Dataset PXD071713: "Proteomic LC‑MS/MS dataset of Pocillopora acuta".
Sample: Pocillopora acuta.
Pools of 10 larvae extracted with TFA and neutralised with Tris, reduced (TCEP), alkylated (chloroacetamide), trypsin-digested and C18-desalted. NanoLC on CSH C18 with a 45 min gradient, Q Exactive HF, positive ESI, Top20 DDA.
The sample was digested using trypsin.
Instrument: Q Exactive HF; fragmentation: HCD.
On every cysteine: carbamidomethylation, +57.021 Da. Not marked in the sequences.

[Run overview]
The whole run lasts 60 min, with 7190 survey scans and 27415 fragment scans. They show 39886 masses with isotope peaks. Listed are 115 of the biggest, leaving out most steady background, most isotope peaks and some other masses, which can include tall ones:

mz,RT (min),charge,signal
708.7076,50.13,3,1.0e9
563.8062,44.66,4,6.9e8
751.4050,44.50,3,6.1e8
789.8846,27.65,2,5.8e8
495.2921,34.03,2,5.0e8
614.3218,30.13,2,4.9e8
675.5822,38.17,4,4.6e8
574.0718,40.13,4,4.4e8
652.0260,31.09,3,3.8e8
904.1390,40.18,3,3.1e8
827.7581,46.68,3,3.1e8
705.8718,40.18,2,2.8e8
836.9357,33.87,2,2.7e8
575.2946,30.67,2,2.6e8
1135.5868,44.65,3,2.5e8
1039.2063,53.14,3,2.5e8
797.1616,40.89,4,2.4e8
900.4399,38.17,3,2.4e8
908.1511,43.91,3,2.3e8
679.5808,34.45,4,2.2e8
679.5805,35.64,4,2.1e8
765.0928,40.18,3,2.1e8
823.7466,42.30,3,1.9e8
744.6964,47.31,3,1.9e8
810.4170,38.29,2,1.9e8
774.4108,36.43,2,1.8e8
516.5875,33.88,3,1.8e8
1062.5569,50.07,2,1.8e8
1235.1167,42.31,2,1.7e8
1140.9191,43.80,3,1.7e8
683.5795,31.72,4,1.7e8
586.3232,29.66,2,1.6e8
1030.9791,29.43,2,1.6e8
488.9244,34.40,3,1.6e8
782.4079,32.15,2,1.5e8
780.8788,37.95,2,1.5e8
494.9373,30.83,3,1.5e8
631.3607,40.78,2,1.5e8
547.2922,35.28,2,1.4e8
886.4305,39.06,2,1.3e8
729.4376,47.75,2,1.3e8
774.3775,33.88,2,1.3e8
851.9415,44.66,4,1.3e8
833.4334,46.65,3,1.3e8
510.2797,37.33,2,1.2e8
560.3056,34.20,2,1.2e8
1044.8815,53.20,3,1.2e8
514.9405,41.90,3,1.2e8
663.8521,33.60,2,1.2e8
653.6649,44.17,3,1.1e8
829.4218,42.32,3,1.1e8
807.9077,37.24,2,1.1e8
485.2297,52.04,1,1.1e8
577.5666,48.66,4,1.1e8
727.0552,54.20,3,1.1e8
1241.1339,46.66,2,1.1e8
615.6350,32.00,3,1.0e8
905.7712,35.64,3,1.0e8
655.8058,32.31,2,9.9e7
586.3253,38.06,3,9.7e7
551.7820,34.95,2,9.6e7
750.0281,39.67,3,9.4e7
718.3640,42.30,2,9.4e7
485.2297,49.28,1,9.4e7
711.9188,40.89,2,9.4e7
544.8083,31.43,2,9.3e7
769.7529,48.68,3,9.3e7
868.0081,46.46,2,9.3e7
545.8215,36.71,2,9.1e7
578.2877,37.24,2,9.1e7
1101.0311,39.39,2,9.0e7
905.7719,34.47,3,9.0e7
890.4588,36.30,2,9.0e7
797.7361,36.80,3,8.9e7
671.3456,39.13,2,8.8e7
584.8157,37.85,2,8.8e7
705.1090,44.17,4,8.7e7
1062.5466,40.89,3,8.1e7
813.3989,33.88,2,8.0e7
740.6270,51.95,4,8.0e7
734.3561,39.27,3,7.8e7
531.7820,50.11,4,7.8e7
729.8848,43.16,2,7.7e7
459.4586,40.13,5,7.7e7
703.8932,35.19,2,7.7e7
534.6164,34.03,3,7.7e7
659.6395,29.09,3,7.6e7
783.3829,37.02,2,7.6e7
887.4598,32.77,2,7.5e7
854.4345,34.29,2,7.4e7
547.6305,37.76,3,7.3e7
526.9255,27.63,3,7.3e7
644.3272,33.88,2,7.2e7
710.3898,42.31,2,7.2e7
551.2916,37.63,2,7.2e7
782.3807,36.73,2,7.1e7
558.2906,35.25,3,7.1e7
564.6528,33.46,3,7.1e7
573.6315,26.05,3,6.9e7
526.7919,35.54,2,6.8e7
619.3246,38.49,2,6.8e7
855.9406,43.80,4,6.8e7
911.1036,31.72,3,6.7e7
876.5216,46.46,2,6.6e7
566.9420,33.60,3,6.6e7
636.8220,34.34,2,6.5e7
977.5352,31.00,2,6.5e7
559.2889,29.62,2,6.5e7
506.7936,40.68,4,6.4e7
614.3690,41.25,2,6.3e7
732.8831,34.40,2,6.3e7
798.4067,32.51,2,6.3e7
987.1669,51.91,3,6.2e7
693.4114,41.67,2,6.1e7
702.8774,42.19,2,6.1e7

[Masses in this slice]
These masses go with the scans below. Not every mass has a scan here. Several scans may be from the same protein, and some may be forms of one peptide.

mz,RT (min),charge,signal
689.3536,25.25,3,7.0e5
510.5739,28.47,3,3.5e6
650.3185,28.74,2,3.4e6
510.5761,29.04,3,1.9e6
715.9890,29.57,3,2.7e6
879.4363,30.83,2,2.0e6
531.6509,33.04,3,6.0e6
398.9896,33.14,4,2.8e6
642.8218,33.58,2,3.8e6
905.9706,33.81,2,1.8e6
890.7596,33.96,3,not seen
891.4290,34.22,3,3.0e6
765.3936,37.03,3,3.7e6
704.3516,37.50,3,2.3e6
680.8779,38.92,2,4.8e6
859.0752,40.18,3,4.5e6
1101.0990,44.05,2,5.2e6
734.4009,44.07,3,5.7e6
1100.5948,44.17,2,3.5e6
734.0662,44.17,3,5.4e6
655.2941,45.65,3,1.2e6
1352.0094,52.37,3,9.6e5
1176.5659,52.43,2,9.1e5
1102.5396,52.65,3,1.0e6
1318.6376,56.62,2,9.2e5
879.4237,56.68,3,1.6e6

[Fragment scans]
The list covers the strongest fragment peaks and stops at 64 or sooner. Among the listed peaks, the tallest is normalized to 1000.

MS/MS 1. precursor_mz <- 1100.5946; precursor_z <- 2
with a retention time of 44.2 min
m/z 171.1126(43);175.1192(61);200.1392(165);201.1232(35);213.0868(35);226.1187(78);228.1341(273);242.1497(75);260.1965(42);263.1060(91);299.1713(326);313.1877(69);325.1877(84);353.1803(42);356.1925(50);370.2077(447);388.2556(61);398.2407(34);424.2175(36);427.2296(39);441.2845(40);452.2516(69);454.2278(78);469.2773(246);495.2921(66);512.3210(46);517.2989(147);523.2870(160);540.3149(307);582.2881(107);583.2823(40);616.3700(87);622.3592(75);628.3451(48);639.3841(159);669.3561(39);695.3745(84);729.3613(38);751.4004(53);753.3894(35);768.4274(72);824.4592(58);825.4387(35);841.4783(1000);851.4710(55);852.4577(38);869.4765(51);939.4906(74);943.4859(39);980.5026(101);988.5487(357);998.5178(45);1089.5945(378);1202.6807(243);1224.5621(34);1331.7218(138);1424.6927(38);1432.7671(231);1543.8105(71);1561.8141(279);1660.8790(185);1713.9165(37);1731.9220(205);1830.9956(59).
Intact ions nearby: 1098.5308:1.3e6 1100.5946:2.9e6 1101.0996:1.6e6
Top hit: NIAAVAVETEITFPQVEQLK
P(correct): 99%
Other possibilities: -
Source protein: Large ribosomal subunit protein uL10 (PMEA_00030492, A0AAU9XWH9, Pocillopora meandrina)
Peaks accounted for:
- 171.1126: int. AV
- 200.1392: a2
- 226.1187: int. PQ
- 228.1341: b2
- 242.1497: int. QL
- 260.1965: y2
- 299.1713: b3
- 313.1877: int. AAVA
- 325.1877: int. PQV
- 353.1803: b4-NH3
- 370.2077: b4
- 388.2556: y3
- 441.2845: a5
- 452.2516: b5-NH3
- 454.2278: int. PQVE
- 469.2773: b5
- 512.3210: a6
- 517.2989: y4
- 523.2870: b6-NH3
- 540.3149: b6
- 582.2881: int. PQVEQ
- 616.3700: y5
- 622.3592: b7-NH3
- 639.3841: b7
- 695.3745: int. PQVEQL
- 751.4004: b8-NH3
- 768.4274: b8
- 824.4592: y7-NH3
- 841.4783: y7
- 851.4710: b9-H2O
- 869.4765: b9
- 980.5026: b10-H2O
- 988.5487: y8
- 998.5178: b10
- 1089.5945: y9
- 1202.6807: y10
- 1331.7218: y11
- 1432.7671: y12
- 1543.8105: y13-H2O
- 1561.8141: y13
- 1660.8790: y14
- 1713.9165: y15-H2O
- 1731.9220: y15
- 1830.9956: y16

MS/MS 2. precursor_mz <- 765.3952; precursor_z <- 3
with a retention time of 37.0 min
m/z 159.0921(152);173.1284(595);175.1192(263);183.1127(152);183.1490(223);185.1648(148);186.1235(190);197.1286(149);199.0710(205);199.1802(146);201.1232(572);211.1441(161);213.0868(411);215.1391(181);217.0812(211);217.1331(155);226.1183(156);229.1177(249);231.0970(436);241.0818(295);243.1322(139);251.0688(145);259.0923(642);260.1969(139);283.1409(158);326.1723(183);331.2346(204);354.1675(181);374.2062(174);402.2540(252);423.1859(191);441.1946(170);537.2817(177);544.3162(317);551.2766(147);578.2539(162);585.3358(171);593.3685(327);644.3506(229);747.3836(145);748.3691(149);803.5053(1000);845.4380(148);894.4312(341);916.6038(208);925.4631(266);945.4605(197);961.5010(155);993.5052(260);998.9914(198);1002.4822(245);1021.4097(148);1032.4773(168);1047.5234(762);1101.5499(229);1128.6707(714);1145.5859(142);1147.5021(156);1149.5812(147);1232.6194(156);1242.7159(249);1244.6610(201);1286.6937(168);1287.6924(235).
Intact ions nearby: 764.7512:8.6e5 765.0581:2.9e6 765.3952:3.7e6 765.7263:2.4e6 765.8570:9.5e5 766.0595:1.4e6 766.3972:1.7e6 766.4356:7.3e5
Top hit: TVPFNARPFDGVVEYNALER
P(correct): 90%
Other possibilities: -
Source protein: Amine oxidase (pdam_00005957, A0A3M6TDQ5, Pocillopora damicornis)
Peaks accounted for:
- 173.1284: a2
- 175.1192: y1
- 183.1127: b2-H2O
- 201.1232: b2
- 747.3836: y6-H2O
- 748.3691: y6-NH3
- 894.4312: y7
- 925.4631: y16++
- 993.5052: y8
- 998.9914: y17++
- 1047.5234: y18++
- 1145.5859: b10
- 1149.5812: y10

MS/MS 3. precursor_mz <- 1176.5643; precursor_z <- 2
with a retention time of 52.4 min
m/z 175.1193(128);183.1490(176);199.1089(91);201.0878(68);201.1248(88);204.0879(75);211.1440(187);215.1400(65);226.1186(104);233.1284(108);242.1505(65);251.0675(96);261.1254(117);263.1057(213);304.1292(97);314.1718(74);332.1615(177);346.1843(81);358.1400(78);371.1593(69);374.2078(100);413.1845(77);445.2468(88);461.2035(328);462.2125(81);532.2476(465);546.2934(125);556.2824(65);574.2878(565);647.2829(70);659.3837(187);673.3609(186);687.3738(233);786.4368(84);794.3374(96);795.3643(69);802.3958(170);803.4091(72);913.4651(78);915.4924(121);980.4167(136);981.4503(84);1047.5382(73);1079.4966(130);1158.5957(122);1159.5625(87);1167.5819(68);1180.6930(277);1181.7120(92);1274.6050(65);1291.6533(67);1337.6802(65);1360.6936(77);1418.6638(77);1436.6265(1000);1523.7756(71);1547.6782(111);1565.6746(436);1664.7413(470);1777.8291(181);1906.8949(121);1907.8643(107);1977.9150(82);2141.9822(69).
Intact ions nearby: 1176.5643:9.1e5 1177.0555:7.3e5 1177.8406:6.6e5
Top hit: LPYAEIVEPMEVWFDGENGR isolated at M+1
P(correct): 99%
Other possibilities: -
Source protein: Peptidase C1A papain C-terminal domain-containing protein (pdam_00014725, A0A3M6U3R2, Pocillopora damicornis)
Peaks accounted for:
- 175.1193: y1
- 183.1490: a2
- 201.0878: int. AE
- 211.1440: b2
- 233.1284: int. PY-CO
- 261.1254: int. PY
- 263.1057: int. FD
- 314.1718: int. AEI
- 332.1615: int. PYA
- 346.1843: y3
- 374.2078: b3
- 445.2468: b4
- 461.2035: int. PYAE
- 532.2476: y5
- 546.2934: a5
- 556.2824: b5-H2O
- 574.2878: b5
- 647.2829: y6
- 673.3609: int. PYAEIV
- 687.3738: b6
- 786.4368: b7
- 794.3374: y7
- 915.4924: b8
- 980.4167: y8
- 1079.4966: y9
- 1436.6265: y12
- 1547.6782: y13-H2O
- 1565.6746: y13
- 1664.7413: y14
- 1777.8291: y15
- 1906.8949: y16
- 1977.9150: y17

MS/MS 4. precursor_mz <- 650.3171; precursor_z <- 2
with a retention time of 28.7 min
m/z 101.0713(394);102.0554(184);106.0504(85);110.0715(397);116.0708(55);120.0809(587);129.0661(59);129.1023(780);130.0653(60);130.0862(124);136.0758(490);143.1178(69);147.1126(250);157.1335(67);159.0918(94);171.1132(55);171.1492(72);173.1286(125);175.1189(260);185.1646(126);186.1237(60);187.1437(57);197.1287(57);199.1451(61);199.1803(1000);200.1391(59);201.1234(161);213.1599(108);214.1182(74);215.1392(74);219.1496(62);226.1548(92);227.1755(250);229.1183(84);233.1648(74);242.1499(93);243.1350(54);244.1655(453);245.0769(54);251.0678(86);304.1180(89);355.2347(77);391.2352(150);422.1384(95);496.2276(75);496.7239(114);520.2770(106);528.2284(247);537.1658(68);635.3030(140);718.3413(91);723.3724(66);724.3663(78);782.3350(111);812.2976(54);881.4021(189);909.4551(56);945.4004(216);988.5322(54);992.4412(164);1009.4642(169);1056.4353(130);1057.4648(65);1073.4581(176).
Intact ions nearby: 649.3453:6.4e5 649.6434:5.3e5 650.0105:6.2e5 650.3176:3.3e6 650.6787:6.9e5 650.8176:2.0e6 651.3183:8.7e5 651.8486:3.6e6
Top hit: LIQYM(ox)DEFPK
P(correct): 99%
Other possibilities: -
Source protein: Large ribosomal subunit protein uL10 (PMEA_00030492, A0AAU9XWH9, Pocillopora meandrina)
Peaks accounted for:
- 101.0713: imm. Q
- 102.0554: imm. E
- 120.0809: imm. F
- 129.1023: y1-H2O
- 130.0862: y1-NH3
- 136.0758: imm. Y
- 147.1126: y1
- 199.1803: a2
- 226.1548: y2-H2O
- 227.1755: b2
- 242.1499: int. IQ
- 244.1655: y2
- 245.0769: int. DE
- 355.2347: b3
- 391.2352: y3
- 520.2770: y4
- 528.2284: y8-H2O++
- 635.3030: y5
- 718.3413: y6-CH4SO
- 782.3350: y6
- 881.4021: y7-CH4SO
- 945.4004: y7
- 1009.4642: y8-CH4SO
- 1056.4353: y8-NH3
- 1073.4581: y8

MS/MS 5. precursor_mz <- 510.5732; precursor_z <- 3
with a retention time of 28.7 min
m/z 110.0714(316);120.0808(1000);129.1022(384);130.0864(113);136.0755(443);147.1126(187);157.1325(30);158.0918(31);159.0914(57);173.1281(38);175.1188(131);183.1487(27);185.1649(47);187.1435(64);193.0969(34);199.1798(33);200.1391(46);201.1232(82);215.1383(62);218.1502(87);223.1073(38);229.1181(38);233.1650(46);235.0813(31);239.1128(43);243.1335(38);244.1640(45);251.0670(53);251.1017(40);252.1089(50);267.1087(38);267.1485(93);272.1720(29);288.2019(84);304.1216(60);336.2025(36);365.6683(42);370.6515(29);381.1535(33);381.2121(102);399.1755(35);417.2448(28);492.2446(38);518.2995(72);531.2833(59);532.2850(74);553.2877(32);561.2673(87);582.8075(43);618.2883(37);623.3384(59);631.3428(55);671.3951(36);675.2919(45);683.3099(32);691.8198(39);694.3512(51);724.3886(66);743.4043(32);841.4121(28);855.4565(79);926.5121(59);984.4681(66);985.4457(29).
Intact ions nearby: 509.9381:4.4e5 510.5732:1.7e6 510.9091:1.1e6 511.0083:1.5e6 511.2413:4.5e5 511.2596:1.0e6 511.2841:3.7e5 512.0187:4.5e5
Top hit: FFNHEMTLEYAK
P(correct): 99%
Other possibilities: -
Source protein: RRM domain-containing protein (pdam_00014775, A0A3M6TA27, Pocillopora damicornis)
Peaks accounted for:
- 110.0714: imm. H
- 120.0808: imm. F
- 129.1022: y1-H2O
- 130.0864: y1-NH3
- 136.0755: imm. Y
- 147.1126: y1
- 187.1435: int. TL-CO
- 200.1391: y2-H2O
- 201.1232: y2-NH3
- 215.1383: int. TL
- 218.1502: y2
- 239.1128: int. HE-CO
- 243.1335: int. LE
- 252.1089: int. NH
- 267.1087: int. HE
- 267.1485: a2
- 381.1535: int. NHE
- 381.2121: y3
- 399.1755: int. FNH
- 492.2446: y4-H2O
- 561.2673: y9++
- 618.2883: y10++
- 623.3384: y5
- 675.2919: b5
- 691.8198: y11++
- 724.3886: y6
- 984.4681: y8

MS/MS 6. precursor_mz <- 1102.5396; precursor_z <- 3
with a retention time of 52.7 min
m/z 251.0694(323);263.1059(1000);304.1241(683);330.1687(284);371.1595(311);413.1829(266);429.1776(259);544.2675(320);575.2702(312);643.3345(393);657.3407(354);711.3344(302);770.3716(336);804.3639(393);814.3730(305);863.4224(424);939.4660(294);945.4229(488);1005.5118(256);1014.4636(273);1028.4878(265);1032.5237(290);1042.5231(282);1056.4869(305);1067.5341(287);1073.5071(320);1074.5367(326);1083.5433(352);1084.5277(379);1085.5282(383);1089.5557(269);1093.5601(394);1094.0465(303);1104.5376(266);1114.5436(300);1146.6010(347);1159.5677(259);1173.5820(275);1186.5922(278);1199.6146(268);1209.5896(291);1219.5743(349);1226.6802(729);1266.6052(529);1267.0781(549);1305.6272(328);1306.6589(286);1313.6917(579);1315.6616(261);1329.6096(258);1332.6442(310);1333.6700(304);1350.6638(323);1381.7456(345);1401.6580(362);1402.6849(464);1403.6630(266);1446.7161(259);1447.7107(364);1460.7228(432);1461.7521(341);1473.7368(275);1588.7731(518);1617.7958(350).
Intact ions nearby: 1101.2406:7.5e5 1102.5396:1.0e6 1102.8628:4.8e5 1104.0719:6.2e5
Top hit: TEVVDVIPPEVFEDM(ox)SVSQLQSFSADQYK isolated at M+2
P(correct): 80%
Other possibilities: -
Source protein: Stereocilin LRR domain-containing protein (pdam_00010836, A0A3M6TQ64, Pocillopora damicornis), if the peptide is right
Peaks accounted for:
- 330.1687: b3
- 544.2675: b5
- 643.3345: b6
- 711.3344: y6
- 945.4229: y8
- 1056.4869: y9-NH3
- 1073.5071: y9
- 1186.5922: y10
- 1401.6580: y12

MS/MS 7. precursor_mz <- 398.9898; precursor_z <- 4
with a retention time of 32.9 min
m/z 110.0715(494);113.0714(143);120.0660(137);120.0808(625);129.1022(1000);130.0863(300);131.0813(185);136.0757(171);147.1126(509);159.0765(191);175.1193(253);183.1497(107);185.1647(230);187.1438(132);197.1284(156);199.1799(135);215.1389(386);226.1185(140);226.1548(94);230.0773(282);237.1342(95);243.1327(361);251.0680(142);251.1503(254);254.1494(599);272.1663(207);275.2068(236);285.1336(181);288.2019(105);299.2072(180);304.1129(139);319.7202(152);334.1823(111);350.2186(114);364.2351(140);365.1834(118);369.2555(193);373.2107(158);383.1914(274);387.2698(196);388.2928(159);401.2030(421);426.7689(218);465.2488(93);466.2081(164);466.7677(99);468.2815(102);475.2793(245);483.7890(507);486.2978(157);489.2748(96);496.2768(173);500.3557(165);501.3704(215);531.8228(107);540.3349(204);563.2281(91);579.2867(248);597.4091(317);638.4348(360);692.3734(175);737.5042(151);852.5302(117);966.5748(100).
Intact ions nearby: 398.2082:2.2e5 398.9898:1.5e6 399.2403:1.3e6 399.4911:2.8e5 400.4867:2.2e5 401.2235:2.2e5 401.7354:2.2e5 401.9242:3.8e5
Top hit: GTIEILNDVHLIKK
P(correct): 99%
Other possibilities: -
Source protein: Large ribosomal subunit protein uL10 (PMEA_00030492, A0AAU9XWH9, Pocillopora meandrina)
Peaks accounted for:
- 110.0715: imm. H
- 129.1022: y1-H2O
- 130.0863: y1-NH3
- 131.0813: a2
- 147.1126: y1
- 159.0765: b2
- 187.1438: int. TI-CO
- 197.1284: int. TI-H2O
- 215.1389: int. TI
- 230.0773: int. ND
- 237.1342: int. VH
- 243.1327: int. IE
- 251.1503: int. HL
- 254.1494: b3-H2O
- 275.2068: y2
- 319.7202: y5++
- 350.2186: int. VHL
- 364.2351: int. HLI
- 369.2555: y6++
- 373.2107: a4
- 383.1914: b4-H2O
- 388.2928: y3
- 401.2030: b4
- 426.7689: y7++
- 465.2488: int. DVHL
- 466.2081: int. NDVH
- 475.2793: y8-NH3++
- 483.7890: y8++
- 496.2768: b5-H2O
- 501.3704: y4
- 531.8228: y9-NH3++
- 540.3349: y9++
- 638.4348: y5
- 737.5042: y6
- 852.5302: y7
- 966.5748: y8

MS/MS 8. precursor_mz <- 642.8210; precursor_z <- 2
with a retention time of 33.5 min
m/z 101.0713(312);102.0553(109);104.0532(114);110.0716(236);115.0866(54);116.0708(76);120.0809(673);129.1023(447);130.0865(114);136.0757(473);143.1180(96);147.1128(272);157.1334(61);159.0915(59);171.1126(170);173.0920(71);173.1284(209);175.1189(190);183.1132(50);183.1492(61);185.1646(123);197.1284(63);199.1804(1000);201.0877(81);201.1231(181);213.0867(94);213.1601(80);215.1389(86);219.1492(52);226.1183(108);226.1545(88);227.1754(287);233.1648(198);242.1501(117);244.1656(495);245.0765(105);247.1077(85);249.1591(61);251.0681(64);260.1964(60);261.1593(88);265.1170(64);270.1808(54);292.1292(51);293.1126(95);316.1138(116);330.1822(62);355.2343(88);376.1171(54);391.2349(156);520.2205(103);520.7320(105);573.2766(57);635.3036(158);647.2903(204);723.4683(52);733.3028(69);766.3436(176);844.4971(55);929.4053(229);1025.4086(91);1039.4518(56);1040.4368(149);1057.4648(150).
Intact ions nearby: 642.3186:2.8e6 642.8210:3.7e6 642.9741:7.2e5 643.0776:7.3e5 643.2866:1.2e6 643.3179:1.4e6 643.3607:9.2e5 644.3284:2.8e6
Top hit: LIQYMDEFPK isolated at M+1
P(correct): 99%
Other possibilities: -
Source protein: Large ribosomal subunit protein uL10 (PMEA_00030492, A0AAU9XWH9, Pocillopora meandrina)
Peaks accounted for:
- 101.0713: imm. Q
- 102.0553: imm. E
- 104.0532: imm. M
- 120.0809: imm. F
- 129.1023: y1-H2O
- 130.0865: y1-NH3
- 136.0757: imm. Y
- 147.1128: y1
- 199.1804: a2
- 226.1545: y2-H2O
- 227.1754: b2
- 242.1501: int. IQ
- 244.1656: y2
- 245.0765: int. DE
- 292.1292: int. QY
- 355.2343: b3
- 376.1171: int. MDE
- 391.2349: y3
- 635.3036: y5
- 766.3436: y6
- 929.4053: y7
- 1039.4518: y8-H2O
- 1040.4368: y8-NH3
- 1057.4648: y8

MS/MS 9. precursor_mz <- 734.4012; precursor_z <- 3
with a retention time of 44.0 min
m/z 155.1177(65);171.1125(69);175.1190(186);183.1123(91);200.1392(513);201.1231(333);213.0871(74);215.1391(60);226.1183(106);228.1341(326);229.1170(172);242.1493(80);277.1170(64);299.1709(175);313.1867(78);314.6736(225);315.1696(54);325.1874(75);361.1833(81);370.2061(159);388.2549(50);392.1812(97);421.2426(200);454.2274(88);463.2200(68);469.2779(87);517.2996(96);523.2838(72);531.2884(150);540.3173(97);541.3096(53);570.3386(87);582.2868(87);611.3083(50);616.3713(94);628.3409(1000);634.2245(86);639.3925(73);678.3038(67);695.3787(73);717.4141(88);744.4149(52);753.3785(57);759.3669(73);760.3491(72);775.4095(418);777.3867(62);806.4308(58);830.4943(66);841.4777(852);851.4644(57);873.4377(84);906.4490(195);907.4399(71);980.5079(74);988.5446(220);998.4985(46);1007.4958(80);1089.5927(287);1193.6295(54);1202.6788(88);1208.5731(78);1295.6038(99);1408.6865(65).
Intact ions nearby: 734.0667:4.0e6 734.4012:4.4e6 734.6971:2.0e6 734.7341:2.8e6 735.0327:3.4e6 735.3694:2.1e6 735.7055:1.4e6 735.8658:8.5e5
Top hit: NIAAVAVETEITFPQVEQLK isolated at M+1
P(correct): 99%
Other possibilities: -
Source protein: Large ribosomal subunit protein uL10 (PMEA_00030492, A0AAU9XWH9, Pocillopora meandrina)
Peaks accounted for:
- 171.1125: int. AV
- 200.1392: a2
- 201.1231: int. VE-CO
- 215.1391: int. IT
- 226.1183: int. PQ
- 228.1341: b2
- 229.1170: int. VE
- 242.1493: int. QL
- 299.1709: b3
- 313.1867: int. AAVA
- 325.1874: int. PQV
- 370.2061: b4
- 388.2549: y3
- 421.2426: y7++
- 454.2274: int. PQVE
- 469.2779: b5
- 517.2996: y4
- 523.2838: b6-NH3
- 540.3173: b6
- 582.2868: int. PQVEQ
- 616.3713: y5
- 744.4149: y6
- 841.4777: y7
- 851.4644: b9-H2O
- 980.5079: b10-H2O
- 988.5446: y8
- 1089.5927: y9
- 1202.6788: y10

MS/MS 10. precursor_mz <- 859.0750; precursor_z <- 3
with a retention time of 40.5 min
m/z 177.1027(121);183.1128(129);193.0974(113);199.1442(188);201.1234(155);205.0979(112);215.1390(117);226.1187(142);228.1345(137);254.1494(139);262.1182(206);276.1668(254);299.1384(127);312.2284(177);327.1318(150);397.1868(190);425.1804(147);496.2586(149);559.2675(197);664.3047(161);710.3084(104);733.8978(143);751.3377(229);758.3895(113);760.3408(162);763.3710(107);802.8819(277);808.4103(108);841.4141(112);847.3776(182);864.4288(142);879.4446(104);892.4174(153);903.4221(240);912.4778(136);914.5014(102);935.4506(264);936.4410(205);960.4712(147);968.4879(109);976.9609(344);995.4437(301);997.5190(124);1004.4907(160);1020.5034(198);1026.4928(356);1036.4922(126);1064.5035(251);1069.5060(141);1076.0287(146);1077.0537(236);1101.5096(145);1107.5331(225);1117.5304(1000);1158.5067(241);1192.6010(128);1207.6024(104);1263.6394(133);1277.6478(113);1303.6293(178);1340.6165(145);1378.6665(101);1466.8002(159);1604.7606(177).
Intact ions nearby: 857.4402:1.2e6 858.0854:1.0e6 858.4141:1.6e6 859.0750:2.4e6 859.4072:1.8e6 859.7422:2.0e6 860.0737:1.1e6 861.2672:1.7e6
Top hit: GFGYVVFSNPEDAKEAISTMAGER
P(correct): 99%
Other possibilities: -
Source protein: RRM domain-containing protein (pdam_00014775, A0A3M6TA27, Pocillopora damicornis)
Peaks accounted for:
- 177.1027: a2
- 205.0979: b2
- 262.1182: b3
- 397.1868: a4
- 425.1804: b4
- 664.3047: y6
- 751.3377: y7
- 802.8819: y15++
- 864.4288: y8
- 903.4221: y17++
- 935.4506: y9
- 976.9609: y18++
- 1026.4928: y19++
- 1064.5035: y10
- 1076.0287: y20++
- 1192.6010: y11
- 1263.6394: y12
- 1378.6665: y13
- 1604.7606: y15

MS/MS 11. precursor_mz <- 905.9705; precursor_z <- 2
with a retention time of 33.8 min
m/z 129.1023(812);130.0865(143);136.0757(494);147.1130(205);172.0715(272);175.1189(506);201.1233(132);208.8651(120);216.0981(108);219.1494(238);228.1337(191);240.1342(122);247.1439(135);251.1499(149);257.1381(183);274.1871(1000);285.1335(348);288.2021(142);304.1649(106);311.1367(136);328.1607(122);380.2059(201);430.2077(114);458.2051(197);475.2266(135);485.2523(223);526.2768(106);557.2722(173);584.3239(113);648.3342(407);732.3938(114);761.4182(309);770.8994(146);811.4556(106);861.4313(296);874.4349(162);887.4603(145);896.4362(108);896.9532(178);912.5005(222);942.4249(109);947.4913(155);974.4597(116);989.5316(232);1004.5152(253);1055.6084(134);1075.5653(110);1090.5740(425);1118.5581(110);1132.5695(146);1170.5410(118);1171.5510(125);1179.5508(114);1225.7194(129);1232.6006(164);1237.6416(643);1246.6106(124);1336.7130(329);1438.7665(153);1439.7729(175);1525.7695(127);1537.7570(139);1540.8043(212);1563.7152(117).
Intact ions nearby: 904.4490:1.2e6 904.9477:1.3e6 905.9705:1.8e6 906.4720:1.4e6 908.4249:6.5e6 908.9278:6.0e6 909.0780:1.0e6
Top hit: GNVGFVFTKEELTDVR
P(correct): 99%
Other possibilities: -
Source protein: Large ribosomal subunit protein uL10 (PMEA_00030492, A0AAU9XWH9, Pocillopora meandrina)
Peaks accounted for:
- 172.0715: b2
- 175.1189: y1
- 274.1871: y2
- 304.1649: int. VGF
- 311.1367: b4-NH3
- 328.1607: b4
- 458.2051: b5-NH3
- 475.2266: b5
- 557.2722: b6-NH3
- 732.3938: y6
- 770.8994: y13++
- 861.4313: y7
- 896.9532: prec-H2O++
- 989.5316: y8
- 1090.5740: y9
- 1237.6416: y10
- 1336.7130: y11
- 1537.7570: b14
- 1540.8043: y13

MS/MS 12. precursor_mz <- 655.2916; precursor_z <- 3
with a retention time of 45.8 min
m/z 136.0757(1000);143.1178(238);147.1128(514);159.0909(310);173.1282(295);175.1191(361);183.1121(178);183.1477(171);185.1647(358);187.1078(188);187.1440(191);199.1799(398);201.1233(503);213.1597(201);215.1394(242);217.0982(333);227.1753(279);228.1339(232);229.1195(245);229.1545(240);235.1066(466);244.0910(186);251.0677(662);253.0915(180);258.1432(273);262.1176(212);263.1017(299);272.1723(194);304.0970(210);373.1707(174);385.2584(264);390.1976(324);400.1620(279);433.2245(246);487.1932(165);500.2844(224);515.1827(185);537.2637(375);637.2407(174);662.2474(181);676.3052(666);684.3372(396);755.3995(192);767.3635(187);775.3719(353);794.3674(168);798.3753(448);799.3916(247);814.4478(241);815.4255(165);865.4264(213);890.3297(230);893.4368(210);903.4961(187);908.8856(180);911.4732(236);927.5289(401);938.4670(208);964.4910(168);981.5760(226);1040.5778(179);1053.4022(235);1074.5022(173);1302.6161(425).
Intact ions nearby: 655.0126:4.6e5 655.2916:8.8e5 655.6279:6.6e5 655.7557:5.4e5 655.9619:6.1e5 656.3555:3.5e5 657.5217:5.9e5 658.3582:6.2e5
Top hit: FDFDHPMYLNFFNEK
P(correct): 99%
Other possibilities: -
Source protein: Amine oxidase (pdam_00005957, A0A3M6TDQ5, Pocillopora damicornis)
Peaks accounted for:
- 136.0757: imm. Y
- 147.1128: y1
- 235.1066: a2
- 258.1432: y2-H2O
- 263.1017: b2
- 373.1707: y3-NH3
- 390.1976: y3
- 400.1620: int. FDH
- 515.1827: int. DFDH
- 537.2637: y4
- 662.2474: b5
- 684.3372: y5
- 798.3753: y6
- 893.4368: y7-H2O
- 908.8856: y14++
- 911.4732: y7
- 1053.4022: b8
- 1302.6161: y10

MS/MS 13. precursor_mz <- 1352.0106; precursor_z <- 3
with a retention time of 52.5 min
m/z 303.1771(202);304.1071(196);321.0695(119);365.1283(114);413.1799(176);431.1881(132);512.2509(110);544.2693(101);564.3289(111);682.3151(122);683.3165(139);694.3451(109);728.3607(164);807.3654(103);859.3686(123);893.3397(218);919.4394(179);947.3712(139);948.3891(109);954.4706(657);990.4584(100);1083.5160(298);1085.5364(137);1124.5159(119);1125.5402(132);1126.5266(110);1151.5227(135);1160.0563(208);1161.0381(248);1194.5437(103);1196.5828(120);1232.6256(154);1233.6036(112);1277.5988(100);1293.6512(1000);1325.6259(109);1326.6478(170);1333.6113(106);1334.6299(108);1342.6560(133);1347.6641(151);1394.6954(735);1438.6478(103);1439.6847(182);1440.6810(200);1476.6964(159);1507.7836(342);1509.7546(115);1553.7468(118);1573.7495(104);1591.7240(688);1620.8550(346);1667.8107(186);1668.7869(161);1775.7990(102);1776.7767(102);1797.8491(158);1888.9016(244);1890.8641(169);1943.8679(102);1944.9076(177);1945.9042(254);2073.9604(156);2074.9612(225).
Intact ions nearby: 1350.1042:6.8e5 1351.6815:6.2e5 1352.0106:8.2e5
Top hit: FFIRPFNYFDEDPSIGSTNAILITPIEPYNFSAQK isolated at M+2
P(correct): 98%
Other possibilities: -
Source protein: Amine oxidase (pdam_00005957, A0A3M6TDQ5, Pocillopora damicornis)
Peaks accounted for:
- 564.3289: b4
- 694.3451: y6
- 954.4706: y8
- 1083.5160: y9
- 1085.5364: b8
- 1124.5159: b19++
- 1151.5227: b20-NH3++
- 1160.0563: b20++
- 1196.5828: y10
- 1232.6256: b9
- 1293.6512: y11
- 1347.6641: b10
- 1394.6954: y12
- 1476.6964: b11
- 1507.7836: y13
- 1591.7240: b12
- 1620.8550: y14
- 1775.7990: b14
- 1888.9016: b15
- 1944.9076: b34-NH3++
- 1945.9042: b16

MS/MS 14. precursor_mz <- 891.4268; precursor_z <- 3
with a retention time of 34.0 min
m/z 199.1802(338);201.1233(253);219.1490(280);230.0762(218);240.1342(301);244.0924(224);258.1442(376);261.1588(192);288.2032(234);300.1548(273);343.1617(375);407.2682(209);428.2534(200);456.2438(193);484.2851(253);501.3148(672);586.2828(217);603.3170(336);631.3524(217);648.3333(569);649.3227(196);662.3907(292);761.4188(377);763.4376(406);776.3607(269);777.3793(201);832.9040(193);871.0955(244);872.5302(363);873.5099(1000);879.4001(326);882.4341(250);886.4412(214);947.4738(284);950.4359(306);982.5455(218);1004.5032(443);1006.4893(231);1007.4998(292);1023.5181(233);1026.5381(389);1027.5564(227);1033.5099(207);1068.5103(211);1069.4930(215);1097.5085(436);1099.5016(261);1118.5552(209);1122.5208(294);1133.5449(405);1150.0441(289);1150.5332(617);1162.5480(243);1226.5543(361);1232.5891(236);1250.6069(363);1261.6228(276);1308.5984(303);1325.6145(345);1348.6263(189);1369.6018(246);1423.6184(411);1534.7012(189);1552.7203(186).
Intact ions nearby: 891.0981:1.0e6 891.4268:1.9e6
Top hit: GLSLYEDQ(deam)VLKDGEDDETSTVSLR isolated at M+2
P(correct): 60%
Other possibilities: GLSLYEDQVLKDGEDDETSTVSLR isolated at M+3, probability 30%
Source protein: Uncharacterized protein (pdam_00005550, A0A3M6TKB5, Pocillopora damicornis)
Peaks accounted for (top candidate):
- 240.1342: b3-H2O
- 258.1442: b3
- 288.2032: y2
- 662.3907: y6
- 763.4376: y7
- 776.3607: y14++
- 832.9040: y15++
- 882.4341: y16++
- 1006.4893: b9
- 1007.4998: y9
- 1122.5208: y10
- 1150.5332: y20++
- 1250.6069: y22++
- 1308.5984: y12
- 1423.6184: y13
- 1534.7012: y14-NH3

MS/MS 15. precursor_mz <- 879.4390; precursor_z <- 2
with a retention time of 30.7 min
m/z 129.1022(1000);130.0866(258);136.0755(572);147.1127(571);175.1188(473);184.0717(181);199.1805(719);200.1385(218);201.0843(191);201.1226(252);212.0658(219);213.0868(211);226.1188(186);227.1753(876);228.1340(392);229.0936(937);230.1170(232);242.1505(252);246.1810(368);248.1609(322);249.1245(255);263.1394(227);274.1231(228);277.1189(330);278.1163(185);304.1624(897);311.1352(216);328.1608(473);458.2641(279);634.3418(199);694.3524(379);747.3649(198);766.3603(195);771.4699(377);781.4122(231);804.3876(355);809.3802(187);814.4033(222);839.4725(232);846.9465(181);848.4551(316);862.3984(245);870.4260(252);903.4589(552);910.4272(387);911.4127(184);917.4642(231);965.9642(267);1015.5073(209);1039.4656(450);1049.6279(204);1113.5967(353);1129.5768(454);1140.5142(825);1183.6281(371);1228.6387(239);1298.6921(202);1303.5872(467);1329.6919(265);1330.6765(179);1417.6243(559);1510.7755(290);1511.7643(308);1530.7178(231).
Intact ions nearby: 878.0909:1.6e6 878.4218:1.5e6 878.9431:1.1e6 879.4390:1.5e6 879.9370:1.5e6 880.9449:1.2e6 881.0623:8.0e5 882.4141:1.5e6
Top hit: LLLNYTETDFKDER isolated at M+1
P(correct): 99%
Other possibilities: -
Source protein: GST N-terminal domain-containing protein (PMEA_00024158, A0AAU9XK25, Pocillopora meandrina)
Peaks accounted for:
- 136.0755: imm. Y
- 175.1188: y1
- 199.1805: a2
- 227.1753: b2
- 304.1624: y2
- 694.3524: y5
- 809.3802: y6
- 870.4260: prec-NH3++
- 910.4272: y7
- 1039.4656: y8
- 1140.5142: y9
- 1303.5872: y10
- 1417.6243: y11
- 1530.7178: y12

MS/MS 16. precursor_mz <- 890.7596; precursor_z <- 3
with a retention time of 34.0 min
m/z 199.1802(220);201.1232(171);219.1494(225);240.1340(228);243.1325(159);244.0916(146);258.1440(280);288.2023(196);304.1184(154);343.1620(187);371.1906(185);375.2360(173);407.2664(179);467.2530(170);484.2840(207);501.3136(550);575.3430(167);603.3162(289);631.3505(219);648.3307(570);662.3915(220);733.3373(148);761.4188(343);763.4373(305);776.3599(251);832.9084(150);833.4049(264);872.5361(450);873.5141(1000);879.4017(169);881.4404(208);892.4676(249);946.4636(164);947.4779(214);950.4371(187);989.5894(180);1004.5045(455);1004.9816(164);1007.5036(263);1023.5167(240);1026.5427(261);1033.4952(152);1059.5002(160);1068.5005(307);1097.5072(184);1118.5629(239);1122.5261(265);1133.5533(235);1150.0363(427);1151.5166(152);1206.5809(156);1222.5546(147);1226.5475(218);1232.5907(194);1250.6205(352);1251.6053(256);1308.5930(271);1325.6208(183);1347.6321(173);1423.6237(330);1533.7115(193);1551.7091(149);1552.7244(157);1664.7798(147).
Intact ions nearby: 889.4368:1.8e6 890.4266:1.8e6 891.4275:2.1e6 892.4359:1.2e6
Top hit: GLSLYEDQVLKDGEDDETSTVSLR isolated at M+1
P(correct): 99%
Other possibilities: -
Source protein: Uncharacterized protein (pdam_00005550, A0A3M6TKB5, Pocillopora damicornis)
Peaks accounted for:
- 240.1340: b3-H2O
- 258.1440: b3
- 288.2023: y2
- 343.1620: int. DQV
- 375.2360: y3
- 575.3430: y5
- 662.3915: y6
- 763.4373: y7
- 776.3599: y14++
- 832.9084: y15++
- 833.4049: y15++ iso1
- 892.4676: y8
- 946.4636: y17++
- 1007.5036: y9
- 1059.5002: y19-H2O++
- 1068.5005: y19++
- 1118.5629: b10
- 1122.5261: y10
- 1150.0363: y20++
- 1206.5809: y21++
- 1308.5930: y12
- 1423.6237: y13
- 1533.7115: y14-H2O
- 1551.7091: y14
- 1552.7244: y14 iso1
- 1664.7798: y15

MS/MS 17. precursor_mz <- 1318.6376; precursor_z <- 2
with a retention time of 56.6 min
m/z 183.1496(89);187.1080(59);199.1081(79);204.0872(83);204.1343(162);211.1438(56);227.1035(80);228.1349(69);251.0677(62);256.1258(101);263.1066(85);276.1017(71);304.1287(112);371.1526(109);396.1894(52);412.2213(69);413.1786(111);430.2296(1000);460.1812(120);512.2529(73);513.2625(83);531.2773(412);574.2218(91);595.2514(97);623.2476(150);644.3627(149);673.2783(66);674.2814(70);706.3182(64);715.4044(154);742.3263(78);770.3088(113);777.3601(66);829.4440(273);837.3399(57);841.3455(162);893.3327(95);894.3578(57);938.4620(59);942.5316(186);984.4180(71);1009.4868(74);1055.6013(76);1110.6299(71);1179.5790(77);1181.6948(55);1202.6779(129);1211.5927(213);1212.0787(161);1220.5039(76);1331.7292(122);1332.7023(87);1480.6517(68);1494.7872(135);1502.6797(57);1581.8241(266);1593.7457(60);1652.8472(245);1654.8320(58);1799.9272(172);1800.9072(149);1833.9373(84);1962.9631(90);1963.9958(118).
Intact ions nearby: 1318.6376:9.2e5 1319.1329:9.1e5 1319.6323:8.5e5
Top hit: DVPASGM(ox)YFASYEFLLNALTPEGK
P(correct): 99%
Other possibilities: -
Source protein: Mitochondrial carnitine/acylcarnitine carrier protein (pdam_00005061, A0A3M6T6L6, Pocillopora damicornis)
Peaks accounted for:
- 187.1080: a2
- 199.1081: int. TP
- 204.1343: y2
- 227.1035: int. PE
- 228.1349: int. LN
- 412.2213: y4-H2O
- 430.2296: y4
- 513.2625: y5-H2O
- 531.2773: y5
- 623.2476: int. PASGM(ox)Y
- 644.3627: y6
- 674.2814: b7
- 715.4044: y7
- 829.4440: y8
- 837.3399: b8
- 942.5316: y9
- 984.4180: b9
- 1055.6013: y10
- 1202.6779: y11
- 1211.5927: y22++
- 1331.7292: y12
- 1494.7872: y13
- 1581.8241: y14
- 1652.8472: y15
- 1799.9272: y16
- 1962.9631: y17

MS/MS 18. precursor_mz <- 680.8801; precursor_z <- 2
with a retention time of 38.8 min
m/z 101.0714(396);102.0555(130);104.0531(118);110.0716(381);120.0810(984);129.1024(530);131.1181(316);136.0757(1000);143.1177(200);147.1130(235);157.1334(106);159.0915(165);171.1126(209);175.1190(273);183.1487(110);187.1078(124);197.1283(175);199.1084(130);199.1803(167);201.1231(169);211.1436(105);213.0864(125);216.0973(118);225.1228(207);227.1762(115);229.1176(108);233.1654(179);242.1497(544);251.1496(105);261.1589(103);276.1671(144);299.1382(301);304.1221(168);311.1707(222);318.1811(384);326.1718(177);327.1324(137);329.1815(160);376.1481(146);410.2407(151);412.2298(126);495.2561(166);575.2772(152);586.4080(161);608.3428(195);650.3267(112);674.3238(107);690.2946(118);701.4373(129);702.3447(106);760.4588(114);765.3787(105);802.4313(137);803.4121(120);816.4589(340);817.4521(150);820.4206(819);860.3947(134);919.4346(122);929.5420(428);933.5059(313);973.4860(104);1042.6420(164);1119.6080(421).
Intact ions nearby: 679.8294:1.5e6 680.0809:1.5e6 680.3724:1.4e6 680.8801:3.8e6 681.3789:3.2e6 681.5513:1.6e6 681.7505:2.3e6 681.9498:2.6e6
Top hit: IQSVLPDLSNFK
P(correct): 99%
Other possibilities: -
Source protein: Peptidase C1A papain C-terminal domain-containing protein (pdam_00014725, A0A3M6U3R2, Pocillopora damicornis)
Peaks accounted for:
- 101.0714: imm. Q
- 120.0810: imm. F
- 129.1024: y1-H2O
- 147.1130: y1
- 225.1228: b2-NH3
- 242.1497: b2
- 311.1707: b3-H2O
- 326.1718: int. LPD
- 329.1815: b3
- 410.2407: b4-H2O
- 495.2561: y4
- 608.3428: y5
- 820.4206: y7
- 933.5059: y8
- 1119.6080: y10

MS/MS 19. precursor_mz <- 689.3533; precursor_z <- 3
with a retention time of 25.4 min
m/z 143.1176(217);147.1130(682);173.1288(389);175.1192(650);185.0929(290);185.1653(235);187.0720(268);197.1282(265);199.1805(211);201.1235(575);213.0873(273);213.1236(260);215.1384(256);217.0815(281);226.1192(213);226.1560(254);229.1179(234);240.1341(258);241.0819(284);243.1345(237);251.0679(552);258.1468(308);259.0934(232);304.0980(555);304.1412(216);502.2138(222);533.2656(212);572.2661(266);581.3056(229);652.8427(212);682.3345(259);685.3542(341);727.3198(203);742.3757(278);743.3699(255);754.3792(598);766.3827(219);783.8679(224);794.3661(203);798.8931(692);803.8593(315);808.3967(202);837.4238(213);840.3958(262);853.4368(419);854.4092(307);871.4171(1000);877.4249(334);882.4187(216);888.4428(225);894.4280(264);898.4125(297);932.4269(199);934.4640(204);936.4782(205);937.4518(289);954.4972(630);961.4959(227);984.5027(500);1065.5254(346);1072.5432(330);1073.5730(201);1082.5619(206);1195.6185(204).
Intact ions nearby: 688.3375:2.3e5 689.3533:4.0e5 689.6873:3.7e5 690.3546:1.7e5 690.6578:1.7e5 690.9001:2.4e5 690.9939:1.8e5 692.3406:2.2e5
Top hit: KAQDEIGELQTVNDHLQK
P(correct): 99%
Other possibilities: -
Source protein: Uncharacterized protein (pdam_00005550, A0A3M6TKB5, Pocillopora damicornis)
Peaks accounted for:
- 147.1130: y1
- 258.1468: y2-NH3
- 533.2656: y9-NH3++
- 572.2661: b5
- 685.3542: b6
- 742.3757: b7
- 754.3792: y6
- 871.4171: b8
- 936.4782: y8-H2O
- 954.4972: y8
- 984.5027: b9
- 1065.5254: y9-NH3
- 1082.5619: y9

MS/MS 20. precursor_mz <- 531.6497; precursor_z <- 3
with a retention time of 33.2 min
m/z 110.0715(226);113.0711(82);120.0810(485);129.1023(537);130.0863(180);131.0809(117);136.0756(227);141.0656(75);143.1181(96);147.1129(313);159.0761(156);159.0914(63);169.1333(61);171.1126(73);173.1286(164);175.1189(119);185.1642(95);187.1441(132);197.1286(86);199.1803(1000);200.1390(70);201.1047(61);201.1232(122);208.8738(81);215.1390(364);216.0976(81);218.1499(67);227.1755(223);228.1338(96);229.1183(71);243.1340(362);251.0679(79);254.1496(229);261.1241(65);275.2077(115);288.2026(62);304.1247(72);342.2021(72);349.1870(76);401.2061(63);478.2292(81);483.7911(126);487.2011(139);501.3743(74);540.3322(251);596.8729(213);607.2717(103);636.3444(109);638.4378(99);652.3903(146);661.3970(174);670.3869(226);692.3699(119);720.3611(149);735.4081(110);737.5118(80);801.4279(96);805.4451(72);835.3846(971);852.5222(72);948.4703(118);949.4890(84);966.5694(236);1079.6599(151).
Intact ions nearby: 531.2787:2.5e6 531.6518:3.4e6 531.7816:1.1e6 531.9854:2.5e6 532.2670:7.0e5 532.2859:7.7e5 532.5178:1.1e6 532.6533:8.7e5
The same neutral mass as scan 7, in a different charge state and at about the same time. Shared peaks include scan 7's y2, y4, y5, y6, y7, y8, y8++ and y9++.
Top hit: GTIEILNDVHLIKK
P(correct): 99%
Other possibilities: -
Source protein: Large ribosomal subunit protein uL10 (PMEA_00030492, A0AAU9XWH9, Pocillopora meandrina)
Peaks accounted for:
- 110.0715: imm. H
- 129.1023: y1-H2O
- 130.0863: y1-NH3
- 131.0809: a2
- 141.0656: b2-H2O
- 147.1129: y1
- 159.0761: b2
- 254.1496: b3-H2O
- 275.2077: y2
- 401.2061: b4
- 483.7911: y8++
- 501.3743: y4
- 540.3322: y9++
- 596.8729: y10++
- 638.4378: y5
- 652.3903: y11-H2O++
- 661.3970: y11++
- 737.5118: y6
- 852.5222: y7
- 966.5694: y8
- 1079.6599: y9

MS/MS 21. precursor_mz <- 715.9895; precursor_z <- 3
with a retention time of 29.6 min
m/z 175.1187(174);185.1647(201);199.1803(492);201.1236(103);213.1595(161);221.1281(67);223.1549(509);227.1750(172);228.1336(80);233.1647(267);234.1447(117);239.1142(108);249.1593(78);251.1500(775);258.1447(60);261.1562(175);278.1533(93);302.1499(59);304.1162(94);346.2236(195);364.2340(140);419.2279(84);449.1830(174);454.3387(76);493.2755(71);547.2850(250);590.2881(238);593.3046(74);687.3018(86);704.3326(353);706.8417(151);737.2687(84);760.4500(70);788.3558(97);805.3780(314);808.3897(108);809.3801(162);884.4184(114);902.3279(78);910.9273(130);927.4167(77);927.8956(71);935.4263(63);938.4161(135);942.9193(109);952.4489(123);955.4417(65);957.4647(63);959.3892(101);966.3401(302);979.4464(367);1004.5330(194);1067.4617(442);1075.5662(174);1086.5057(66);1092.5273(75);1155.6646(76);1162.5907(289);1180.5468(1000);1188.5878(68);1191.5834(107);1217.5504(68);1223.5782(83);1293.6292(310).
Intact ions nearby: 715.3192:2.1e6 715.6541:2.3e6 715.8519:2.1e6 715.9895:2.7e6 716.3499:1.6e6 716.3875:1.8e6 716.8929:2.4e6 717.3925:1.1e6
Top hit: no confident match
Several fragments fit a peptide of similar m/z: HLIEEFDIGSDR, charge 2, m/z 715.85; its peaks: y1 175.1187, b2 251.1500, b3 364.2340, b4 493.2755, y5 547.2850, y7 809.3801, b7 884.4184, y8 938.4161, y9 1067.4617, y10 1180.5468, y11 1293.6292

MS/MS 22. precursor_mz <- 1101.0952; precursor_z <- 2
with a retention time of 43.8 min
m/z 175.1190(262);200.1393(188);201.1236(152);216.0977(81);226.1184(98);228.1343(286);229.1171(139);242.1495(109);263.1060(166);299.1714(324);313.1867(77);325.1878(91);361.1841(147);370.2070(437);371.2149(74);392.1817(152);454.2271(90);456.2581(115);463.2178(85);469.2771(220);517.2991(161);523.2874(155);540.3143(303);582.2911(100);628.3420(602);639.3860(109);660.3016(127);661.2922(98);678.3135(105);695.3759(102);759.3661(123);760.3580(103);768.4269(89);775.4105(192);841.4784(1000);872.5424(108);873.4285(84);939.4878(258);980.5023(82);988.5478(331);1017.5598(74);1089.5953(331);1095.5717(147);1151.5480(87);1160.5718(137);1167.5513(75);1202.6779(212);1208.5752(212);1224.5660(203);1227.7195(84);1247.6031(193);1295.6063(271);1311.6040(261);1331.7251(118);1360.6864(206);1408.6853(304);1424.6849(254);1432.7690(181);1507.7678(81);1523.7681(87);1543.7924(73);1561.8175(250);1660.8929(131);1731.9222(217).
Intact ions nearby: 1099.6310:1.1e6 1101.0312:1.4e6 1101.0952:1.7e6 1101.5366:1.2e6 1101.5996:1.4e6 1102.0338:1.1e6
Top hit: NIAAVAVETEITFPQVEQLK isolated at M+1
P(correct): 99%
Other possibilities: -
Source protein: Large ribosomal subunit protein uL10 (PMEA_00030492, A0AAU9XWH9, Pocillopora meandrina)
Peaks accounted for:
- 200.1393: a2
- 201.1236: int. VE-CO
- 226.1184: int. PQ
- 228.1343: b2
- 229.1171: int. VE
- 242.1495: int. QL
- 299.1714: b3
- 313.1867: int. AAVA
- 325.1878: int. PQV
- 370.2070: b4
- 454.2271: int. PQVE
- 469.2771: b5
- 517.2991: y4
- 523.2874: b6-NH3
- 540.3143: b6
- 582.2911: int. PQVEQ
- 639.3860: b7
- 695.3759: int. PQVEQL
- 768.4269: b8
- 841.4784: y7
- 980.5023: b10-H2O
- 988.5478: y8
- 1089.5953: y9
- 1202.6779: y10
- 1331.7251: y11
- 1432.7690: y12
- 1543.7924: y13-H2O
- 1561.8175: y13
- 1660.8929: y14
- 1731.9222: y15

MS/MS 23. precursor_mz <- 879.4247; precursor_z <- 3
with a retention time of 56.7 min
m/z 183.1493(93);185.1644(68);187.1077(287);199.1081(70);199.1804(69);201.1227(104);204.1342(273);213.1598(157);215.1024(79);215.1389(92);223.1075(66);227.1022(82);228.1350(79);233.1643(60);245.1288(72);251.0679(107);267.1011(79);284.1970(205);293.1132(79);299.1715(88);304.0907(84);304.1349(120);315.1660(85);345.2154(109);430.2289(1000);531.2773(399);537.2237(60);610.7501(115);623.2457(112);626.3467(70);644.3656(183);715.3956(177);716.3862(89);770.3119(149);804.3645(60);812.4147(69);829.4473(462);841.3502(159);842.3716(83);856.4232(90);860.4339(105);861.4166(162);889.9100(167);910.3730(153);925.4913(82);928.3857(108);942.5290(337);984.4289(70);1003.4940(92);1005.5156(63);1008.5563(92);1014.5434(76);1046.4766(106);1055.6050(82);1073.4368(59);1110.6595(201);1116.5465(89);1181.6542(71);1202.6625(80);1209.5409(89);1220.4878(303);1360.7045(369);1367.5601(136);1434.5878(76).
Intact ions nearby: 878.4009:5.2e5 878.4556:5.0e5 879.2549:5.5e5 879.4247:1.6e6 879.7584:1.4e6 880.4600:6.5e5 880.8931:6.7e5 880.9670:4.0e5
Same neutral mass as scan 17, at another charge and at about the same time. Shared peaks include that scan's y4, y5, y6, y7, y8, y9, y10 and y11.
Top hit: DVPASGM(ox)YFASYEFLLNALTPEGK
P(correct): 90%
Other possibilities: -
Source protein: Mitochondrial carnitine/acylcarnitine carrier protein (pdam_00005061, A0A3M6T6L6, Pocillopora damicornis)
Peaks accounted for:
- 187.1077: a2
- 199.1081: int. TP
- 204.1342: y2
- 215.1024: b2
- 215.1389: int. LT
- 227.1022: int. PE
- 228.1350: int. LN
- 293.1132: int. YE
- 299.1715: int. LNA
- 315.1660: y3-H2O
- 430.2289: y4
- 531.2773: y5
- 623.2457: int. PASGM(ox)Y
- 626.3467: y6-H2O
- 644.3656: y6
- 715.3956: y7
- 812.4147: y8-NH3
- 829.4473: y8
- 925.4913: y9-NH3
- 942.5290: y9
- 984.4289: b9
- 1055.6050: y10
- 1202.6625: y11
- 1434.5878: b13

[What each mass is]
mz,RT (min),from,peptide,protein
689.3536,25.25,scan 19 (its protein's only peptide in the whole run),KAQDEIGELQTVNDHLQK,Uncharacterized protein (A0A3M6TKB5) (rests on one peptide)
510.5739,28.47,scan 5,FFNHEMTLEYAK,RRM domain-containing protein (A0A3M6TA27)
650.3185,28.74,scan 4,LIQYM(ox)DEFPK,Large ribosomal subunit protein uL10 (A0AAU9XWH9)
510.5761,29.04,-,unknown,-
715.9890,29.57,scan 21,unknown,-
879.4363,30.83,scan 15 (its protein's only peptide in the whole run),LLLNYTETDFKDER isolated at M+1,GST N-terminal domain-containing protein (A0AAU9XK25) (rests on one peptide)
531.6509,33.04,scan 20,GTIEILNDVHLIKK,Large ribosomal subunit protein uL10 (A0AAU9XWH9)
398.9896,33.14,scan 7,GTIEILNDVHLIKK,Large ribosomal subunit protein uL10 (A0AAU9XWH9)
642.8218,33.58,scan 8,LIQYMDEFPK isolated at M+1,Large ribosomal subunit protein uL10 (A0AAU9XWH9)
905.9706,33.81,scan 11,GNVGFVFTKEELTDVR,Large ribosomal subunit protein uL10 (A0AAU9XWH9)
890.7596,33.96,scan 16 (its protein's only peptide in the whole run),GLSLYEDQVLKDGEDDETSTVSLR isolated at M+1,Uncharacterized protein (A0A3M6TKB5) (rests on one peptide)
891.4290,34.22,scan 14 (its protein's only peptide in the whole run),GLSLYEDQ(deam)VLKDGEDDETSTVSLR isolated at M+2 (uncertain),Uncharacterized protein (A0A3M6TKB5) (rests on one peptide)
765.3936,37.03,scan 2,TVPFNARPFDGVVEYNALER,Amine oxidase (A0A3M6TDQ5)
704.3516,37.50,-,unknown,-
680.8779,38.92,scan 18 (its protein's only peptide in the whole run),IQSVLPDLSNFK,Peptidase C1A papain C-terminal domain-containing protein (A0A3M6U3R2) (rests on one peptide)
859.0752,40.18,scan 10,GFGYVVFSNPEDAKEAISTMAGER,RRM domain-containing protein (A0A3M6TA27)
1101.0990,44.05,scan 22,NIAAVAVETEITFPQVEQLK isolated at M+1,Large ribosomal subunit protein uL10 (A0AAU9XWH9)
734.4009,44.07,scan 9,NIAAVAVETEITFPQVEQLK isolated at M+1,Large ribosomal subunit protein uL10 (A0AAU9XWH9)
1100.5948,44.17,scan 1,NIAAVAVETEITFPQVEQLK,Large ribosomal subunit protein uL10 (A0AAU9XWH9)
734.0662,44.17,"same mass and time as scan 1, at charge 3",NIAAVAVETEITFPQVEQLK,Large ribosomal subunit protein uL10 (A0AAU9XWH9)
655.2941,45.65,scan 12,FDFDHPMYLNFFNEK,Amine oxidase (A0A3M6TDQ5)
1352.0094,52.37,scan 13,FFIRPFNYFDEDPSIGSTNAILITPIEPYNFSAQK isolated at M+2,Amine oxidase (A0A3M6TDQ5)
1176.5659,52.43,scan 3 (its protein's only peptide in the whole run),LPYAEIVEPMEVWFDGENGR isolated at M+1,Peptidase C1A papain C-terminal domain-containing protein (A0A3M6U3R2) (rests on one peptide)
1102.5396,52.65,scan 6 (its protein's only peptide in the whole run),TEVVDVIPPEVFEDM(ox)SVSQLQSFSADQYK isolated at M+2 (uncertain),"Stereocilin LRR domain-containing protein (A0A3M6TQ64), if the peptide is right (rests on one peptide)"
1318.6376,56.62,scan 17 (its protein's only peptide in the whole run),DVPASGM(ox)YFASYEFLLNALTPEGK,Mitochondrial carnitine/acylcarnitine carrier protein (A0A3M6T6L6) (rests on one peptide)
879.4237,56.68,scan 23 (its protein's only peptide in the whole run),DVPASGM(ox)YFASYEFLLNALTPEGK,Mitochondrial carnitine/acylcarnitine carrier protein (A0A3M6T6L6) (rests on one peptide)

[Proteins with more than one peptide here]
- Scans 1, 4, 7, 8, 9, 11, 20 and 22: 4 peptides of Large ribosomal subunit protein uL10 (PMEA_00030492, A0AAU9XWH9, Pocillopora meandrina). These scans cover residues 30-39, 97-112, 163-176 and 260-279 of its 330 residues.
- Scans 2, 12 and 13: 3 peptides of Amine oxidase (pdam_00005957, A0A3M6TDQ5, Pocillopora damicornis). These scans cover residues 193-212, 625-639 and 751-785 of its 810 residues.
- Scans 3 and 18: 2 peptides of Peptidase C1A papain C-terminal domain-containing protein (pdam_00014725, A0A3M6U3R2, Pocillopora damicornis). These scans cover residues 39-58 and 112-123 of its 563 residues.
- Scans 5 and 10: 2 peptides of RRM domain-containing protein (pdam_00014775, A0A3M6TA27, Pocillopora damicornis). These scans cover residues 109-132 and 136-147 of its 472 residues.
- Scans 14, 16 and 19: 2 peptides of Uncharacterized protein (pdam_00005550, A0A3M6TKB5, Pocillopora damicornis). These scans cover residues 248-271 and 317-334 of its 347 residues.